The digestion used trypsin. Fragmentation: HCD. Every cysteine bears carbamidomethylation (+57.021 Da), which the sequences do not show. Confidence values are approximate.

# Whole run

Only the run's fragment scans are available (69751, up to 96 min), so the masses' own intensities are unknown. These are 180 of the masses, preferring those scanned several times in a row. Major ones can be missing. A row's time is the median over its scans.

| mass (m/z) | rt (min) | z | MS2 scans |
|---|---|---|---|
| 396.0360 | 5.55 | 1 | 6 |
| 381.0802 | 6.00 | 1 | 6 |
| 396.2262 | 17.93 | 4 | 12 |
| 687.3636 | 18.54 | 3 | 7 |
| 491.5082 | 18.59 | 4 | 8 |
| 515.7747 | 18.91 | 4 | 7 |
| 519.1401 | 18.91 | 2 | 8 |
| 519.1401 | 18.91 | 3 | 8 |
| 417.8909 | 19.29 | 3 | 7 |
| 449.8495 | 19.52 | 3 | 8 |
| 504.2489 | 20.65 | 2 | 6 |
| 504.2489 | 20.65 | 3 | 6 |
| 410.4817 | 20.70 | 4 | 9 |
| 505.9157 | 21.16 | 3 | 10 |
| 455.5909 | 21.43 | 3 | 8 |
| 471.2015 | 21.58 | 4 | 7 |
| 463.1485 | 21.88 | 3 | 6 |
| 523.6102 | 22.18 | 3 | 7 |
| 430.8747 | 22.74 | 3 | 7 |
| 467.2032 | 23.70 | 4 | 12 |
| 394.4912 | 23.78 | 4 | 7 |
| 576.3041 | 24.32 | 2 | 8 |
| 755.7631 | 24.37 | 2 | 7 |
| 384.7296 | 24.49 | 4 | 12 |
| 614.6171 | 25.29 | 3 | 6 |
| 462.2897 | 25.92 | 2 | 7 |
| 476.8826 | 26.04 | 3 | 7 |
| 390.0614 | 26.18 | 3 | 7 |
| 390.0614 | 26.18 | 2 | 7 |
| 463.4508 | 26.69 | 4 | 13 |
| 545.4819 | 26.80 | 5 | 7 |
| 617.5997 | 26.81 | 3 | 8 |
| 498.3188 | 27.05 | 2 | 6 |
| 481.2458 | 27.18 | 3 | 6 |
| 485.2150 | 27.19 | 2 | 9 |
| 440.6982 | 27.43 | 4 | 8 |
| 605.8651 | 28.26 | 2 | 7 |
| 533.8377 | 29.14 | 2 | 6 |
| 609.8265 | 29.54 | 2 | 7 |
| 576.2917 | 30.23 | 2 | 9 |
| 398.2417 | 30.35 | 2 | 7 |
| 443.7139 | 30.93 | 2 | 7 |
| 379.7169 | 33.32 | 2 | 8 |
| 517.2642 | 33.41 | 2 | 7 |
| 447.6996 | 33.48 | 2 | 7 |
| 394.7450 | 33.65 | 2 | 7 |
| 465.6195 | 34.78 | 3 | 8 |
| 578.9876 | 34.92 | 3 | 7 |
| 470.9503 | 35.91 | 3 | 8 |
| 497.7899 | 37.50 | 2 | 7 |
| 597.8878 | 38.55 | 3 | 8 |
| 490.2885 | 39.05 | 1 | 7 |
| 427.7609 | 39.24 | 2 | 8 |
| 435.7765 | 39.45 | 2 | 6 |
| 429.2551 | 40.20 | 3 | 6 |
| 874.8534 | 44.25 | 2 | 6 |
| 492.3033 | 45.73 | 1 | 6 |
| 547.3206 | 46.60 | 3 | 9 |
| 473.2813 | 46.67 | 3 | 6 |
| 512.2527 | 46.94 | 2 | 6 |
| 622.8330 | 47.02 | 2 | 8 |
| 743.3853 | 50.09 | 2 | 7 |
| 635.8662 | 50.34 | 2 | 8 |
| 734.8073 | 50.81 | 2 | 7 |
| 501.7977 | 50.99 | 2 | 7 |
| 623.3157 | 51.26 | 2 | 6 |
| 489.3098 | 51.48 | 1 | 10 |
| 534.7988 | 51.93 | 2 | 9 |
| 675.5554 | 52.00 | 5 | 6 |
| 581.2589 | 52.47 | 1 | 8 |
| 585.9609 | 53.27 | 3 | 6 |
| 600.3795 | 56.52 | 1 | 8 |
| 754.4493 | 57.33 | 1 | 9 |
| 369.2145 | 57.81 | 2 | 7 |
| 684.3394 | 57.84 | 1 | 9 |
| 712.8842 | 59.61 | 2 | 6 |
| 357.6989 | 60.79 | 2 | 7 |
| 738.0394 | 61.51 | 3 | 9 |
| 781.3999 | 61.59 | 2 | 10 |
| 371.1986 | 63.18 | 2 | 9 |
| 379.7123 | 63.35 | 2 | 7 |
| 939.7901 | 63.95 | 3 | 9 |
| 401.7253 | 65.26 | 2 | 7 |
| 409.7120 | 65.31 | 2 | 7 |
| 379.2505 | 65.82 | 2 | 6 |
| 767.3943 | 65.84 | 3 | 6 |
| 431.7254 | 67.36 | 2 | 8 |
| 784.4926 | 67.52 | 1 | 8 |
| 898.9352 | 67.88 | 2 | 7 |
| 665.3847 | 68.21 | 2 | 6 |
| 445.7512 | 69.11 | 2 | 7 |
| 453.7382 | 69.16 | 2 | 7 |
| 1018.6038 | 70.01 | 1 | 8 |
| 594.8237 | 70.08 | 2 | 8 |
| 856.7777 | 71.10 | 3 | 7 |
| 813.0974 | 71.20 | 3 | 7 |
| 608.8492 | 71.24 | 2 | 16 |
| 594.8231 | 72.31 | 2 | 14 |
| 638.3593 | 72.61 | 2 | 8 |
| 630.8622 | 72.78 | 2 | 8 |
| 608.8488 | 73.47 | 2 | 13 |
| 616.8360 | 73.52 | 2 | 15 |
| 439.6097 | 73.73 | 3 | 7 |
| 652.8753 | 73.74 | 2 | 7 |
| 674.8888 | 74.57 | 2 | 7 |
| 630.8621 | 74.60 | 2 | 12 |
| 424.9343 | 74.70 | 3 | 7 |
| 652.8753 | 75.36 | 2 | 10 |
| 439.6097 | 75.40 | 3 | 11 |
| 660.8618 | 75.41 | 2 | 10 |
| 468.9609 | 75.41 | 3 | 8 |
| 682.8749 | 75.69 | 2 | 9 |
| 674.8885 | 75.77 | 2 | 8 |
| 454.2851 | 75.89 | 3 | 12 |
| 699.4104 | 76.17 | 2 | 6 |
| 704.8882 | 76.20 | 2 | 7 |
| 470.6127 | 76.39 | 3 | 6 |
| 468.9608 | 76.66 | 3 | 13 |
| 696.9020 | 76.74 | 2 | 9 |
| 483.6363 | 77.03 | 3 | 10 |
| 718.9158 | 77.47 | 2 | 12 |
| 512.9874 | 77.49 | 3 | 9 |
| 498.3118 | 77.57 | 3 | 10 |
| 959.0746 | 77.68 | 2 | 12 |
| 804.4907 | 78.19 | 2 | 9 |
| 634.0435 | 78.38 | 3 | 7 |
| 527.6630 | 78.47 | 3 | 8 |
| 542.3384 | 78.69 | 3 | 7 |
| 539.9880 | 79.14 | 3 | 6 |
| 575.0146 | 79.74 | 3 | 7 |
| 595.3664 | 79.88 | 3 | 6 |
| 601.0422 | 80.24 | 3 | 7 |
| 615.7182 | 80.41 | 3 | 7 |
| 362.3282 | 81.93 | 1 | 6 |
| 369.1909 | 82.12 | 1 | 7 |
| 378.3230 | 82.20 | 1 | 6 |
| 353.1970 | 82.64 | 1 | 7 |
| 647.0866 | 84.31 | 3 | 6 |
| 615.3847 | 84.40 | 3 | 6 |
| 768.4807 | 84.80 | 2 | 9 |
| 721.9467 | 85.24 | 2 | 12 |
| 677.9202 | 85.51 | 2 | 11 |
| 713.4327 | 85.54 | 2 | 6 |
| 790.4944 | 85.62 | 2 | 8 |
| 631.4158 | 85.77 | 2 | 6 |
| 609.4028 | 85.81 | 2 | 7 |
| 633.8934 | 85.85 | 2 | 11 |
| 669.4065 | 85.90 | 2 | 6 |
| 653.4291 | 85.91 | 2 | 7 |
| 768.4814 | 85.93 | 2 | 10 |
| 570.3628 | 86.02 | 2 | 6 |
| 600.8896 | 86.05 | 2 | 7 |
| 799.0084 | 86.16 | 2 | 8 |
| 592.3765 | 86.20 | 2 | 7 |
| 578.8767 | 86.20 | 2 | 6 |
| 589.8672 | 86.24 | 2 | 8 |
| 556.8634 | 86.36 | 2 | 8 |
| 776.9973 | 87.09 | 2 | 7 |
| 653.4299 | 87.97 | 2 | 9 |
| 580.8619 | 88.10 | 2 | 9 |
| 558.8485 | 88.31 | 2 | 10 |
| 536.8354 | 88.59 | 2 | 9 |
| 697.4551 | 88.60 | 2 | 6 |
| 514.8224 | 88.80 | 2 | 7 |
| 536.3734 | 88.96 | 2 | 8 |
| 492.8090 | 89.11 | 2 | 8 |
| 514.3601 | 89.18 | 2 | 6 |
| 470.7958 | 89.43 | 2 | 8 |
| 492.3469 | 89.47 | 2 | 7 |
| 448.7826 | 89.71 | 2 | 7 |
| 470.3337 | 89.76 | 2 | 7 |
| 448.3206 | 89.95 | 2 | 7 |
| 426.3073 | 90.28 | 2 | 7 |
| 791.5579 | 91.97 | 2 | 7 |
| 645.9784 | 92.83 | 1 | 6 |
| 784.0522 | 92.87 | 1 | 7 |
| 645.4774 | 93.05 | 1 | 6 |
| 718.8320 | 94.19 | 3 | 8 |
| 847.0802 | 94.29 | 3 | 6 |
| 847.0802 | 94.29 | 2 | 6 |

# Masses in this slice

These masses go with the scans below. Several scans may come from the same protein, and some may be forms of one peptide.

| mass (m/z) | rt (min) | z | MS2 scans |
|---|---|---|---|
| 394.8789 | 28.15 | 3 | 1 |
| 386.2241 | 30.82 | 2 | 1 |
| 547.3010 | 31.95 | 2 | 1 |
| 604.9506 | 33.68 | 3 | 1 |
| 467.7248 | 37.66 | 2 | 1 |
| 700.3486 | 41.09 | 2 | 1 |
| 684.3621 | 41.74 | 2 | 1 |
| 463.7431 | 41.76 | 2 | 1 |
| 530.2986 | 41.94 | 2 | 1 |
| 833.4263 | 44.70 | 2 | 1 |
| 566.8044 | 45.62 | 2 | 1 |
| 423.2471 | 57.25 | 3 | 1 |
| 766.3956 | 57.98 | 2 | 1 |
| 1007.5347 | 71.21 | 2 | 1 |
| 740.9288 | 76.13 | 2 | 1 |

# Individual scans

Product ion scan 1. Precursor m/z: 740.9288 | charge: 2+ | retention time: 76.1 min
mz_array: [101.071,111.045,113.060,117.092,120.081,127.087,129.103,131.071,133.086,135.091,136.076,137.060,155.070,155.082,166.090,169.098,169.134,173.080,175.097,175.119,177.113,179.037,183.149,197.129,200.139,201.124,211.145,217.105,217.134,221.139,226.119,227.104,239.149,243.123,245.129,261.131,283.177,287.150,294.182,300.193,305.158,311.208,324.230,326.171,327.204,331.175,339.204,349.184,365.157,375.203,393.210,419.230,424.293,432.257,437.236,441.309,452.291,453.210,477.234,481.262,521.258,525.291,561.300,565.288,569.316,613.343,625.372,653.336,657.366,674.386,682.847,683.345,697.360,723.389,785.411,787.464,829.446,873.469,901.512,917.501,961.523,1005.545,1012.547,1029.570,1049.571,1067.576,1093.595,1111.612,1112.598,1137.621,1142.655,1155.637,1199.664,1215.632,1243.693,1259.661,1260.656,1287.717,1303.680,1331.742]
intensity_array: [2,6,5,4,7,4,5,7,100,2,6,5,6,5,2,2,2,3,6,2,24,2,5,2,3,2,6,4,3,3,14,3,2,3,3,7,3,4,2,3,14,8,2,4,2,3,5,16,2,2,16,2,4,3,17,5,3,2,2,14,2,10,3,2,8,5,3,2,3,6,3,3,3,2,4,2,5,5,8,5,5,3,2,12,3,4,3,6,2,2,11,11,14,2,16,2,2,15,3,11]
Peptide matches: {"GPALLQNILESGLR": "90%"}
Peak labels:
- 175.119: y1
- 432.257: y4
- 561.300: y5
- 674.386: y6
- 787.464: y7
- 901.512: y8
- 1029.570: y9
- 1142.655: y10
- 155.082: b2
- 226.119: b3
- 339.204: b4
- 452.291: b5
- 1012.547: y9-17
- 127.087: a2
- 311.208: a4
- 424.293: a5
- 101.071: imm(Q)

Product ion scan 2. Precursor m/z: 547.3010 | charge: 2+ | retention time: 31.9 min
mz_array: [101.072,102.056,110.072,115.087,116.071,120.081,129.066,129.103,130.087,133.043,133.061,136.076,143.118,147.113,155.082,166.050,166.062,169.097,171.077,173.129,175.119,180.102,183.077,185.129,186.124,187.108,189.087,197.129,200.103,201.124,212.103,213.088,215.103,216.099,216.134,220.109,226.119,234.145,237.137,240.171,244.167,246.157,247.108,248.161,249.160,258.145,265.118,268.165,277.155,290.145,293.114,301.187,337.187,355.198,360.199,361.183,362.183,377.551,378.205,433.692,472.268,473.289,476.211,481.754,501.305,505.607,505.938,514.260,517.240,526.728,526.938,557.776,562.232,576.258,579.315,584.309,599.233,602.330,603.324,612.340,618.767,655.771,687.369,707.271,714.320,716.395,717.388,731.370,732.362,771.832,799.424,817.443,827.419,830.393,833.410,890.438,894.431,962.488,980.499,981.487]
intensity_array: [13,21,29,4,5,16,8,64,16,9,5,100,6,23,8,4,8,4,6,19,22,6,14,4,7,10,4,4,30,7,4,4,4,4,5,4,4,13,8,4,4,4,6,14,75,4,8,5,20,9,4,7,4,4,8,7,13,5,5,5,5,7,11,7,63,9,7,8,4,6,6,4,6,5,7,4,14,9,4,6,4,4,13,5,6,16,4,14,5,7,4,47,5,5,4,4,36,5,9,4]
Peptide matches: {"LYTSQPGISK": "99%"}
Peak labels:
- 147.113: y1
- 234.145: y2
- 501.305: y5
- 716.395: y7
- 817.443: y8
- 980.499: y9
- 277.155: b2
- 378.205: b3
- 129.103: y1-18
- 130.087: y1-17
- 216.134: y2-18
- 612.340: y6-17
- 962.488: y9-18
- 481.754: y9-18^2+
- 249.160: a2
- 258.145: int GIS
- 268.165: int PGI
- 355.198: int PGIS
- 101.072: imm(Q)
- 136.076: imm(Y)

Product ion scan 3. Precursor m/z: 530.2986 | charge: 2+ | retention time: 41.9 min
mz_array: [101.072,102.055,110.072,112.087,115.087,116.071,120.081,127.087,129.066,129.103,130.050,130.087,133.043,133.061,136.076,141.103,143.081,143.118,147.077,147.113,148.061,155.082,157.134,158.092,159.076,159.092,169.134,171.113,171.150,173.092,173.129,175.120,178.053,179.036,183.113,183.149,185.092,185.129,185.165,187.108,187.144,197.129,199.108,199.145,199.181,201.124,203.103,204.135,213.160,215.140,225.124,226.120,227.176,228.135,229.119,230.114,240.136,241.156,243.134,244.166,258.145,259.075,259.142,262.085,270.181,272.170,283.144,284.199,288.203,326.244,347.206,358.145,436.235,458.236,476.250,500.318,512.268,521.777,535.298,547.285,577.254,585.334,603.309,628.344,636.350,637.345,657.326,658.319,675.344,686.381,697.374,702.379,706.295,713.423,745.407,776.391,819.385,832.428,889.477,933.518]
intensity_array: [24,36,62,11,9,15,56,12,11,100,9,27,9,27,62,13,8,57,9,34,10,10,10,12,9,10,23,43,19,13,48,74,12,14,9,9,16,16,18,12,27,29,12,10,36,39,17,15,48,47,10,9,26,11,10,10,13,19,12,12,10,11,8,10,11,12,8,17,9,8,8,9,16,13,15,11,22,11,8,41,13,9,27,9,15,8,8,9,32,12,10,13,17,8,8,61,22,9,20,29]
Peptide matches: {"GLLTQAEATR": "99%"}
Peak labels:
- 175.120: y1
- 347.206: y3
- 476.250: y4
- 547.285: y5
- 675.344: y6
- 776.391: y7
- 889.477: y8
- 171.113: b2
- 284.199: b3
- 158.092: y1-17
- 259.142: y2-17
- 458.236: y4-18
- 658.319: y6-17
- 436.235: y8-18^2+
- 143.118: a2
- 521.777: p-17^2+
- 101.072: imm(Q)
- 102.055: imm(E)
- 112.087: imm(R-17)

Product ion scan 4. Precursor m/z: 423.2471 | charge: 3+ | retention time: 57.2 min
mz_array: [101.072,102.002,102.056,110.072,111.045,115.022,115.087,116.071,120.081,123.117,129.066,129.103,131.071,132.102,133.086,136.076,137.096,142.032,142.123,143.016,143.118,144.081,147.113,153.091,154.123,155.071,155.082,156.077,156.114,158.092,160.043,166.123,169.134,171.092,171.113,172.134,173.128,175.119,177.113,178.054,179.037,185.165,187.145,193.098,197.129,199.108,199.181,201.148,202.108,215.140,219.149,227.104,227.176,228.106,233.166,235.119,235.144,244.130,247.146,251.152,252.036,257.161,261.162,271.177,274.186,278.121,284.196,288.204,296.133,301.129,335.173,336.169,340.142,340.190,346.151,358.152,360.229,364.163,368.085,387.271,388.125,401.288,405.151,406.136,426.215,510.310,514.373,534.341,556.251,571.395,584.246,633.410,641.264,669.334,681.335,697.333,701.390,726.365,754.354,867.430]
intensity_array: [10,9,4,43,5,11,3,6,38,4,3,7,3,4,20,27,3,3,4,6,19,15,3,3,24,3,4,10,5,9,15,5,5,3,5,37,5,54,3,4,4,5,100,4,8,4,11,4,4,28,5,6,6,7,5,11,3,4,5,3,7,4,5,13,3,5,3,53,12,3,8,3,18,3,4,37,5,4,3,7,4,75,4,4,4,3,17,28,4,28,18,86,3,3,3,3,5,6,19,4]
Peptide matches: {"GYHPELGLILR": "99%"}
Peak labels:
- 175.119: y1
- 288.204: y2
- 401.288: y3
- 201.148: y3^2+
- 514.373: y4
- 571.395: y5
- 358.152: b3
- 228.106: b4^2+
- 584.246: b5
- 697.333: b6
- 754.354: b7
- 158.092: y1-17
- 271.177: y2-17
- 340.142: b3-18
- 193.098: a2
- 556.251: a5
- 669.334: a6
- 284.196: int LGL
- 340.190: int PEL
- 346.151: int HPE-18
- 364.163: int HPE
- 102.056: imm(E)
- 110.072: imm(H)
- 136.076: imm(Y)

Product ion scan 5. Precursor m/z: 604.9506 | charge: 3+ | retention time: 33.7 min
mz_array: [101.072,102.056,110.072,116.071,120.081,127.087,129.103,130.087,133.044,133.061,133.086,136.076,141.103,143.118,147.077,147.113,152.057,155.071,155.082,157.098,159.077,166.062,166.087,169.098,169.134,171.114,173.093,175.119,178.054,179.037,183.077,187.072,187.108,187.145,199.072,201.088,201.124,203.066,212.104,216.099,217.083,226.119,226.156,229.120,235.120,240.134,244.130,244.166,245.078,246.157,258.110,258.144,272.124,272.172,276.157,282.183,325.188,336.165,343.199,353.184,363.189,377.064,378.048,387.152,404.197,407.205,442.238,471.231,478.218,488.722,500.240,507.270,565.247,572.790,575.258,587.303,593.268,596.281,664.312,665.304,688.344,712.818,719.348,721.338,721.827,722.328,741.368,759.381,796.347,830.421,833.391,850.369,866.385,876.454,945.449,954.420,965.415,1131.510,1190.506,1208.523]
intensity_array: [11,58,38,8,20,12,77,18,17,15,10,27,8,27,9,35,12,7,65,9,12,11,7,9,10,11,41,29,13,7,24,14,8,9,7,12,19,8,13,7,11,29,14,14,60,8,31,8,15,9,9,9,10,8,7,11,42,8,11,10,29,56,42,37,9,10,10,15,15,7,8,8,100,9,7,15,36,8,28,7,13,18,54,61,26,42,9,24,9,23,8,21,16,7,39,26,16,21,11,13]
Peptide matches: {"EAGLPHTAADEGVSDSEK": "99%"}
Peak labels:
- 147.113: y1
- 276.157: y2
- 363.189: y3
- 478.218: y4
- 565.247: y5
- 664.312: y6
- 721.338: y7
- 850.369: y8
- 965.415: y9
- 1208.523: y12
- 721.827: y14^2+
- 201.088: b2
- 258.110: b3
- 575.258: b12^2+
- 129.103: y1-18
- 130.087: y1-17
- 258.144: y2-18
- 1190.506: y12-18
- 712.818: y14-18^2+
- 833.391: y17-18^2+
- 183.077: b2-18
- 353.184: b4-18
- 587.303: b6-18
- 688.344: b7-18
- 759.381: b8-18
- 830.421: b9-18
- 945.449: b10-18
- 1131.510: b12-18
- 102.056: a1
- 173.093: a2
- 226.119: int TAA-18
- 244.130: int TAA
- 336.165: int PHT
- 387.152: int AADE
- 407.205: int PHTA
- 593.268: int PHTAAD
- 110.072: imm(H)
- 722.328: y14^2+ isotope

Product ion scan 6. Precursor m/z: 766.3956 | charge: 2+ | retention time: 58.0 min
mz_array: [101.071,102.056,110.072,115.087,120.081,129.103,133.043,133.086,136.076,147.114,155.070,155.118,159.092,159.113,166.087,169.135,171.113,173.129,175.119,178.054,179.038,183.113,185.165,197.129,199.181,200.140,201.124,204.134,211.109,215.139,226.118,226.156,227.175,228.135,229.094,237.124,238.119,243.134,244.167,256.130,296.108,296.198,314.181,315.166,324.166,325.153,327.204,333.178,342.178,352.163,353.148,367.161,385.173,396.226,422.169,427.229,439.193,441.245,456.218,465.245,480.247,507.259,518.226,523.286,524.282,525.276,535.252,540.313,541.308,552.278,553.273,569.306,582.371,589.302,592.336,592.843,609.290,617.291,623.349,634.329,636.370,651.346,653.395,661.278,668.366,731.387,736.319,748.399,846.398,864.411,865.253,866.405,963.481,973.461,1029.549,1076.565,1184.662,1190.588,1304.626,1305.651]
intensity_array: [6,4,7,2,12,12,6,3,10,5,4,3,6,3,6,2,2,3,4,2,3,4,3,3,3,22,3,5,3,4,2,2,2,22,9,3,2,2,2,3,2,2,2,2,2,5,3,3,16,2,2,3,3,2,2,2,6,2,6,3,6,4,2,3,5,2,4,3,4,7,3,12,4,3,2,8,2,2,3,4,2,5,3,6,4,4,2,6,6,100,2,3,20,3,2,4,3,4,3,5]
Peptide matches: {"NLNNLVPGTEFEGK": "99%"}
Peak labels:
- 147.114: y1
- 204.134: y2
- 333.178: y3
- 480.247: y4
- 609.290: y5
- 864.411: y8
- 963.481: y9
- 1076.565: y10
- 228.135: b2
- 342.178: b3
- 456.218: b4
- 569.306: b5
- 129.103: y1-18
- 315.166: y3-18
- 846.398: y8-18
- 211.109: b2-17
- 324.166: b3-18
- 325.153: b3-17
- 439.193: b4-17
- 552.278: b5-17
- 651.346: b6-17
- 748.399: b7-17
- 200.140: a2
- 314.181: a3
- 541.308: a5
- 169.135: int VP-28
- 197.129: int VP
- 229.094: int NN
- 238.119: int PGT-18
- 256.130: int PGT
- 327.204: int NLV
- 385.173: int PGTE
- 441.245: int NNLV
- 102.056: imm(E)
- 120.081: imm(F)

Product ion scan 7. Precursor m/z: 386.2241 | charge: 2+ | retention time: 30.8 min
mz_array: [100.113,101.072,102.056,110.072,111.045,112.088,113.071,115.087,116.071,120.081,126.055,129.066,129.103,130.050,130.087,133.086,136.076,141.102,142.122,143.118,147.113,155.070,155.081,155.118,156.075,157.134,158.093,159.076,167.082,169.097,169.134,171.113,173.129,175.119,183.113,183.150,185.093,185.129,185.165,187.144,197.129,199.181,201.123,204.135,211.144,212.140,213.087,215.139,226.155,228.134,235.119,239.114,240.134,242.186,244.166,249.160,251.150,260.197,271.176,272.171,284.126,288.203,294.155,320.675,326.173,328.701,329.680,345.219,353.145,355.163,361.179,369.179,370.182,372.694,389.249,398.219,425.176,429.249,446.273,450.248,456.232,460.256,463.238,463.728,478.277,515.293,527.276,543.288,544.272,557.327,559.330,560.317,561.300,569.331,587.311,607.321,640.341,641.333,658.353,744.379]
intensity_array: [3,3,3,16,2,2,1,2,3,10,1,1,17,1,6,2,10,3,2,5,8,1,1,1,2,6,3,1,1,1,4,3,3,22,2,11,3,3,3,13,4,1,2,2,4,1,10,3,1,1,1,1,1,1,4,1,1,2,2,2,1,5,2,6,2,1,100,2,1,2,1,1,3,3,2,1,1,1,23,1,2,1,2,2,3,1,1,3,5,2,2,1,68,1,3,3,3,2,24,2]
Peptide matches: {"LPN[+0.9840]GTIR": "99%"}
Peak labels:
- 175.119: y1
- 288.203: y2
- 389.249: y3
- 446.273: y4
- 561.300: y5
- 658.353: y6
- 329.680: y6^2+
- 211.144: b2
- 326.173: b3
- 158.093: y1-17
- 271.176: y2-17
- 429.249: y4-17
- 543.288: y5-18
- 544.272: y5-17
- 640.341: y6-18
- 641.333: y6-17
- 320.675: y6-18^2+
- 183.150: a2
- 159.076: int GT
- 185.093: int PN[+0.9840]-28
- 187.144: int TI-28
- 197.129: int TI-18
- 213.087: int PN[+0.9840]
- 215.139: int TI
- 112.088: imm(R-17)

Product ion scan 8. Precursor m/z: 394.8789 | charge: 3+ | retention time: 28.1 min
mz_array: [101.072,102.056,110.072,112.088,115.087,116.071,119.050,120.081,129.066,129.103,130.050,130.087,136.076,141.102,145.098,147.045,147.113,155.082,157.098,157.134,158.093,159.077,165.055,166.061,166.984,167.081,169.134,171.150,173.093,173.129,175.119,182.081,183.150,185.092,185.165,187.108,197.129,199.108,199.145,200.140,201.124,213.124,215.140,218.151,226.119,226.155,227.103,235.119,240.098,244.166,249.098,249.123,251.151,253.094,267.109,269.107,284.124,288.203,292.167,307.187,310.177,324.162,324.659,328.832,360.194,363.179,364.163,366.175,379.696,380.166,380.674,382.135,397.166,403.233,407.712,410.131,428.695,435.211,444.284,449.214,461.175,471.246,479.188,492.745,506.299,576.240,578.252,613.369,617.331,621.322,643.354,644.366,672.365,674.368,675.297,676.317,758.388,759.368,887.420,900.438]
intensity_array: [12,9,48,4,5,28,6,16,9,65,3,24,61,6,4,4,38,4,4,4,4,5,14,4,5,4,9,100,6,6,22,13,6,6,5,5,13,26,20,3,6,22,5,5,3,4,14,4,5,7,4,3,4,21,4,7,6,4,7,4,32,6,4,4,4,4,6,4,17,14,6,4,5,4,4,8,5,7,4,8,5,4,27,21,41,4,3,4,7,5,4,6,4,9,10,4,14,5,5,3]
Peptide matches: {"VVPEHDPVYK": "99%"}
Peak labels:
- 147.113: y1
- 310.177: y2
- 506.299: y4
- 621.322: y5
- 758.388: y6
- 379.696: y6^2+
- 887.420: y7
- 492.745: y8^2+
- 328.832: y8^3+
- 199.145: b2
- 129.103: y1-18
- 130.087: y1-17
- 292.167: y2-18
- 435.211: y7-18^2+
- 171.150: a2
- 360.194: int PVY
- 364.163: int PEH
- 382.135: int EHD
- 449.214: int HDPV
- 479.188: int PEHD
- 576.240: int PEHDP
- 102.056: imm(E)
- 110.072: imm(H)
- 136.076: imm(Y)

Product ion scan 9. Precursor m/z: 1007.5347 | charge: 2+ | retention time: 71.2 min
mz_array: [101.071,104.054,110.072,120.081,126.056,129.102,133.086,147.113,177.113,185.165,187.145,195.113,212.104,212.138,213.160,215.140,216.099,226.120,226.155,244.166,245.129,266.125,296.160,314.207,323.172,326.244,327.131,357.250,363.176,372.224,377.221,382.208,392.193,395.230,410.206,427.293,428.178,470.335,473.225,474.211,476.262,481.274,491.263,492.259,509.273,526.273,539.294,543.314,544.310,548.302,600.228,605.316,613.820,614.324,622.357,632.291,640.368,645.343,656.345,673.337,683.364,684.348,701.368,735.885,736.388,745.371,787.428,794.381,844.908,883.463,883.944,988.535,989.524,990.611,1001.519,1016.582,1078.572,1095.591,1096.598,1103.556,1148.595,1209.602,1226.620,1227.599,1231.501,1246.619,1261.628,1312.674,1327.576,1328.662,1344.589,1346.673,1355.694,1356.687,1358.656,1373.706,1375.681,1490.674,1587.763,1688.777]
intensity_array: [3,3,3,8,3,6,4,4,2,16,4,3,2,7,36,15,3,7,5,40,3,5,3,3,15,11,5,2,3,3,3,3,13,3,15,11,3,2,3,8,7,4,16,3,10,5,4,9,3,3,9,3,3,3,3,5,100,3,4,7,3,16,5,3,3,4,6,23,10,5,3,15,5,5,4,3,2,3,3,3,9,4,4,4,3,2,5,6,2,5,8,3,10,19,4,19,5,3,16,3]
Peptide matches: unidentified

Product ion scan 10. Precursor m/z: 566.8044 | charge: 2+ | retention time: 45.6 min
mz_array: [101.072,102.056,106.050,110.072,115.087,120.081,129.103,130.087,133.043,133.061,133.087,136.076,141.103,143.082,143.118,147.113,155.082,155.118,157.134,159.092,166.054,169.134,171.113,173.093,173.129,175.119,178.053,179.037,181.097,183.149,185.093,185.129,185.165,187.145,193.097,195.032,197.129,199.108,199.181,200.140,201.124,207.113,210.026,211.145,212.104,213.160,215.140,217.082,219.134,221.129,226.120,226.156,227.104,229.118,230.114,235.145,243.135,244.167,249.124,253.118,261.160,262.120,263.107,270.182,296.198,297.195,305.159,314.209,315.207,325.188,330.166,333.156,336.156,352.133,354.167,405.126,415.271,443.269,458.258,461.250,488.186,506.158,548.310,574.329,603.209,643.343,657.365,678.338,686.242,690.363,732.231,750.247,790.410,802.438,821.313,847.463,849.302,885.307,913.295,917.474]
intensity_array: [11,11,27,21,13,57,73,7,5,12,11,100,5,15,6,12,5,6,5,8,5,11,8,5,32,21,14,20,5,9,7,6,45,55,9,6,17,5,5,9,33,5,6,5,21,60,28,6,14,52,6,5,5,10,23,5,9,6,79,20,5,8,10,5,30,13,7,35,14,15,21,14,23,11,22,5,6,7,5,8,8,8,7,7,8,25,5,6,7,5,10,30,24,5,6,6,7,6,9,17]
Peptide matches: {"TIDLDGQTIR isolated at M+1": "35%"}
Peak labels:
- 175.119: y1
- 574.329: y5
- 802.438: y7
- 917.474: y8
- 215.140: b2
- 330.166: b3
- 197.129: b2-18
- 187.145: a2
- 101.072: imm(Q)

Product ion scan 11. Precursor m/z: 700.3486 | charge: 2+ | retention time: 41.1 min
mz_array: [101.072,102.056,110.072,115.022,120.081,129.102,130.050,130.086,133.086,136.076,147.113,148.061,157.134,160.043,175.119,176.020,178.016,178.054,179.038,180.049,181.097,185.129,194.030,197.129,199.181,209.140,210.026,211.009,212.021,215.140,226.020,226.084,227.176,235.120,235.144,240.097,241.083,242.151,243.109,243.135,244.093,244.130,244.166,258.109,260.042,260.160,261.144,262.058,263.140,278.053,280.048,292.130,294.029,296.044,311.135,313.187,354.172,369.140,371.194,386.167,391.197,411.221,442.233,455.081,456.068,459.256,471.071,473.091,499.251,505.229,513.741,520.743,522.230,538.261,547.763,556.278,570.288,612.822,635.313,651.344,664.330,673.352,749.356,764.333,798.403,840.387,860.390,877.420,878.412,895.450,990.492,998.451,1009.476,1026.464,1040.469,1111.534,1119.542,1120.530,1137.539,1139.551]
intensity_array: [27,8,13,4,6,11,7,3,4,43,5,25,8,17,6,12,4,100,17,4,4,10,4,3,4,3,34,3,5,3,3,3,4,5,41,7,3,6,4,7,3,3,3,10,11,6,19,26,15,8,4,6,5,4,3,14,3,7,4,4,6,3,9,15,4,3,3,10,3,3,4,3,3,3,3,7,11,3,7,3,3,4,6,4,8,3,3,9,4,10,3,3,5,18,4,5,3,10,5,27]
Peptide matches: {"VYQNPHTGELIE": "99%"}
Peak labels:
- 148.061: y1
- 261.144: y2
- 798.403: y7
- 895.450: y8
- 1009.476: y9
- 1137.539: y10
- 263.140: b2
- 391.197: b3
- 840.387: b7
- 1026.464: b9
- 513.741: b9^2+
- 1139.551: b10
- 570.288: b10^2+
- 130.050: y1-18
- 243.135: y2-18
- 1119.542: y10-18
- 1120.530: y10-17
- 505.229: b9-17^2+
- 235.144: a2
- 522.230: int PHTGE
- 635.313: int PHTGEL
- 101.072: imm(Q)
- 102.056: imm(E)
- 110.072: imm(H)
- 136.076: imm(Y)

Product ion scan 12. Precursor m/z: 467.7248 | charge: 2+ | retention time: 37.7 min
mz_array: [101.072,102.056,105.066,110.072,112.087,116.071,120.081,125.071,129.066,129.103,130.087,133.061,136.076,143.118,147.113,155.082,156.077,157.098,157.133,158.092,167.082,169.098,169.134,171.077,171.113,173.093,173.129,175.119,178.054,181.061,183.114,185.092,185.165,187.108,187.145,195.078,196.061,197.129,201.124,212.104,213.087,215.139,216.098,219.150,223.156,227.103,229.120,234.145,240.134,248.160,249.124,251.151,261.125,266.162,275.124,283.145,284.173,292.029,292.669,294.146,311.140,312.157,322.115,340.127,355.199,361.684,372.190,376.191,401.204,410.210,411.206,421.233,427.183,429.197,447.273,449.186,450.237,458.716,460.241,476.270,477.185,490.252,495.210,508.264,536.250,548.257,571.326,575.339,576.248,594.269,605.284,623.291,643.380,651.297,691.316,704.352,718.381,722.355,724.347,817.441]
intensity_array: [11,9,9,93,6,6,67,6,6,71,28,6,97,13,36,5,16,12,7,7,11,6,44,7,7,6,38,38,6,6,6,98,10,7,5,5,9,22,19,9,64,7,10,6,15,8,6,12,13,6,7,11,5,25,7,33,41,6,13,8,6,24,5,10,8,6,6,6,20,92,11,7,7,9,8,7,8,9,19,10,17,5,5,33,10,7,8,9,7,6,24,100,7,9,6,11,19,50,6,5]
Peptide matches: {"DPVDSHHK": "99%"}
Peak labels:
- 147.113: y1
- 284.173: y2
- 421.233: y3
- 508.264: y4
- 623.291: y5
- 722.355: y6
- 361.684: y6^2+
- 410.210: y7^2+
- 213.087: b2
- 312.157: b3
- 427.183: b4
- 129.103: y1-18
- 130.087: y1-17
- 266.162: y2-18
- 490.252: y4-18
- 605.284: y5-18
- 704.352: y6-18
- 401.204: y7-18^2+
- 195.078: b2-18
- 294.146: b3-18
- 185.092: a2
- 458.716: p-18^2+
- 169.134: int PV-28
- 197.129: int PV
- 275.124: int HH
- 322.115: int DSH-18
- 340.127: int DSH
- 477.185: int DSHH
- 536.250: int PVDSH
- 110.072: imm(H)

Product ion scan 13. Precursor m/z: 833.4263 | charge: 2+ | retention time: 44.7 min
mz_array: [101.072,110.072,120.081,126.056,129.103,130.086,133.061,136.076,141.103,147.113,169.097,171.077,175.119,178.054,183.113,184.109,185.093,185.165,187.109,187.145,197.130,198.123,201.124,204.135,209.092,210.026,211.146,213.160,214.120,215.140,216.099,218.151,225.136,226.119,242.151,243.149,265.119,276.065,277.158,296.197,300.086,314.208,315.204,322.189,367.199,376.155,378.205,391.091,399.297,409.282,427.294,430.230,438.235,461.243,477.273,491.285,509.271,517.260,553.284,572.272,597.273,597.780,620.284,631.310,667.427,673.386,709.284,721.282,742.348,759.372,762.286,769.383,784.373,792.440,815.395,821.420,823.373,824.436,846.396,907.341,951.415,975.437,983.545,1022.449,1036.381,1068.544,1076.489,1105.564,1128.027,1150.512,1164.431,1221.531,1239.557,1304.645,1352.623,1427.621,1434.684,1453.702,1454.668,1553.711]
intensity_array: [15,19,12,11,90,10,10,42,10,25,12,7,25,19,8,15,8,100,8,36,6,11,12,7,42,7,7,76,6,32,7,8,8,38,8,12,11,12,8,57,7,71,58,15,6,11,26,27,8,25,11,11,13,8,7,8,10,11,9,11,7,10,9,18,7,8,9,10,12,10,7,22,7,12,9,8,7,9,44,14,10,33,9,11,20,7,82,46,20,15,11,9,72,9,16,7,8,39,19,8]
Peptide matches: {"IVTLYTESQNSDPAK": "99%"}
Peak labels:
- 147.113: y1
- 218.151: y2
- 315.204: y3
- 430.230: y4
- 517.260: y5
- 631.310: y6
- 759.372: y7
- 846.396: y8
- 975.437: y9
- 1076.489: y10
- 1239.557: y11
- 620.284: y11^2+
- 1352.623: y12
- 1453.702: y13
- 213.160: b2
- 314.208: b3
- 427.294: b4
- 129.103: y1-18
- 130.086: y1-17
- 201.124: y2-17
- 742.348: y7-17
- 1221.531: y11-18
- 296.197: b3-18
- 409.282: b4-18
- 673.386: b6-18
- 185.165: a2
- 399.297: a4
- 141.103: int PA-28
- 169.097: int PA
- 187.145: int TL-28
- 197.130: int TL-18
- 215.140: int TL
- 216.099: int SQ
- 265.119: int YT
- 277.158: int LY
- 378.205: int TLY
- 477.273: int VTLY
- 101.072: imm(Q)
- 136.076: imm(Y)

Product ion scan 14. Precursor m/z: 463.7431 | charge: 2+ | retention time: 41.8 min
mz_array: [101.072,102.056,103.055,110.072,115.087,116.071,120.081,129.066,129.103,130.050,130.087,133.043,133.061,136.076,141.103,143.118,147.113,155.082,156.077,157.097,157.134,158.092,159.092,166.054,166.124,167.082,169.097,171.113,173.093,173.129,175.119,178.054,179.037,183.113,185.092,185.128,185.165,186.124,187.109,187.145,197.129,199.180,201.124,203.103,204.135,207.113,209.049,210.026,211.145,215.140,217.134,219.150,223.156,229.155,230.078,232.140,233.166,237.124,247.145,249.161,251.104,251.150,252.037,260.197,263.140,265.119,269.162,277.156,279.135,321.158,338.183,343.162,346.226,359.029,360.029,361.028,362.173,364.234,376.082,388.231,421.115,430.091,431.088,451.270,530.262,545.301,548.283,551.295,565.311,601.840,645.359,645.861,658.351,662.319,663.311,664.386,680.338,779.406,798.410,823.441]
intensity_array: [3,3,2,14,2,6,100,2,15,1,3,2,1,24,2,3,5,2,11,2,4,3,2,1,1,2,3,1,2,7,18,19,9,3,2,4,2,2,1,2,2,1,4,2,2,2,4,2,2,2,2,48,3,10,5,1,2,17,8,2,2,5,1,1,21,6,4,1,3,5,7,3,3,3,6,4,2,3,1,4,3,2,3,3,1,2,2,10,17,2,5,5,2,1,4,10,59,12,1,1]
Peptide matches: {"FVDNIYR": "99%"}
Peak labels:
- 175.119: y1
- 338.183: y2
- 451.270: y3
- 565.311: y4
- 680.338: y5
- 779.406: y6
- 247.145: b2
- 362.173: b3
- 158.092: y1-17
- 321.158: y2-17
- 548.283: y4-17
- 663.311: y5-17
- 219.150: a2
- 230.078: int DN
- 249.161: int IY-28
- 277.156: int IY
- 343.162: int DNI
- 120.081: imm(F)
- 136.076: imm(Y)

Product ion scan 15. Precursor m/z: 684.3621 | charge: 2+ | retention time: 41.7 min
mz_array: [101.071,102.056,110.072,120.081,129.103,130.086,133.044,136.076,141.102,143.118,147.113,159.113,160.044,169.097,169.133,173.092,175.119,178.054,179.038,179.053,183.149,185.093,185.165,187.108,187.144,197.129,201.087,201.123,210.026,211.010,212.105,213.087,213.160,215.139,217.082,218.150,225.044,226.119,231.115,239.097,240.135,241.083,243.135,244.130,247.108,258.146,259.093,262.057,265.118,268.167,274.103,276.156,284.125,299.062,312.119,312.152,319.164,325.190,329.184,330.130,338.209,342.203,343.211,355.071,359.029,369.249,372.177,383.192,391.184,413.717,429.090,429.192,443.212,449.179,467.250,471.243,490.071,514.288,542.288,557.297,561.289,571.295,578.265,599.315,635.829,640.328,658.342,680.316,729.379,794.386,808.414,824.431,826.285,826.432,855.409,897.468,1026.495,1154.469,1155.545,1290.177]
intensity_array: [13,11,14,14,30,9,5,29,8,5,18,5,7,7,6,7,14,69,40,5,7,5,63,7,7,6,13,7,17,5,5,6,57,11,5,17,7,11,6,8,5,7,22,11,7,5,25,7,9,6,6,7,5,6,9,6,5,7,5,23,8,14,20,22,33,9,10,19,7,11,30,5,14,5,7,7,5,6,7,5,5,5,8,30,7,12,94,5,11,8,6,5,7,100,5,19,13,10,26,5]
Peptide matches: {"VLEEAPAPGLDEK": "99%"}
Peak labels:
- 147.113: y1
- 276.156: y2
- 391.184: y3
- 561.289: y5
- 658.342: y6
- 729.379: y7
- 826.432: y8
- 413.717: y8^2+
- 897.468: y9
- 1155.545: y11
- 213.160: b2
- 342.203: b3
- 471.243: b4
- 542.288: b5
- 129.103: y1-18
- 130.086: y1-17
- 258.146: y2-18
- 640.328: y6-18
- 808.414: y8-18
- 185.165: a2
- 514.288: a5
- 226.119: int APG
- 240.135: int APA
- 268.167: int PGL
- 312.119: int EEA-18
- 330.130: int EEA
- 372.177: int LEE
- 383.192: int PGLD
- 443.212: int LEEA
- 102.056: imm(E)

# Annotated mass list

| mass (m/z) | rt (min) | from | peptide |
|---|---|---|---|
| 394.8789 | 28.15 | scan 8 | VVPEHDPVYK |
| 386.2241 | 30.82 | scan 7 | LPN[+0.9840]GTIR |
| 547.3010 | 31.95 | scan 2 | LYTSQPGISK |
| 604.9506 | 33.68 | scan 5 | EAGLPHTAADEGVSDSEK |
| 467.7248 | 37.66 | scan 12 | DPVDSHHK |
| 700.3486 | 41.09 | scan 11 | VYQNPHTGELIE |
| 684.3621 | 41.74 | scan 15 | VLEEAPAPGLDEK |
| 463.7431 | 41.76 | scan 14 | FVDNIYR |
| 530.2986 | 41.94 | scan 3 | GLLTQAEATR |
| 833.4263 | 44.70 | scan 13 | IVTLYTESQNSDPAK |
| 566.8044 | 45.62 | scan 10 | TIDLDGQTIR isolated at M+1 (only a guess) |
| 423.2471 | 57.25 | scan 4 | GYHPELGLILR |
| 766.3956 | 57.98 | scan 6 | NLNNLVPGTEFEGK |
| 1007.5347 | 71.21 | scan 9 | no label |
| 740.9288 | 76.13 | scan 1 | GPALLQNILESGLR |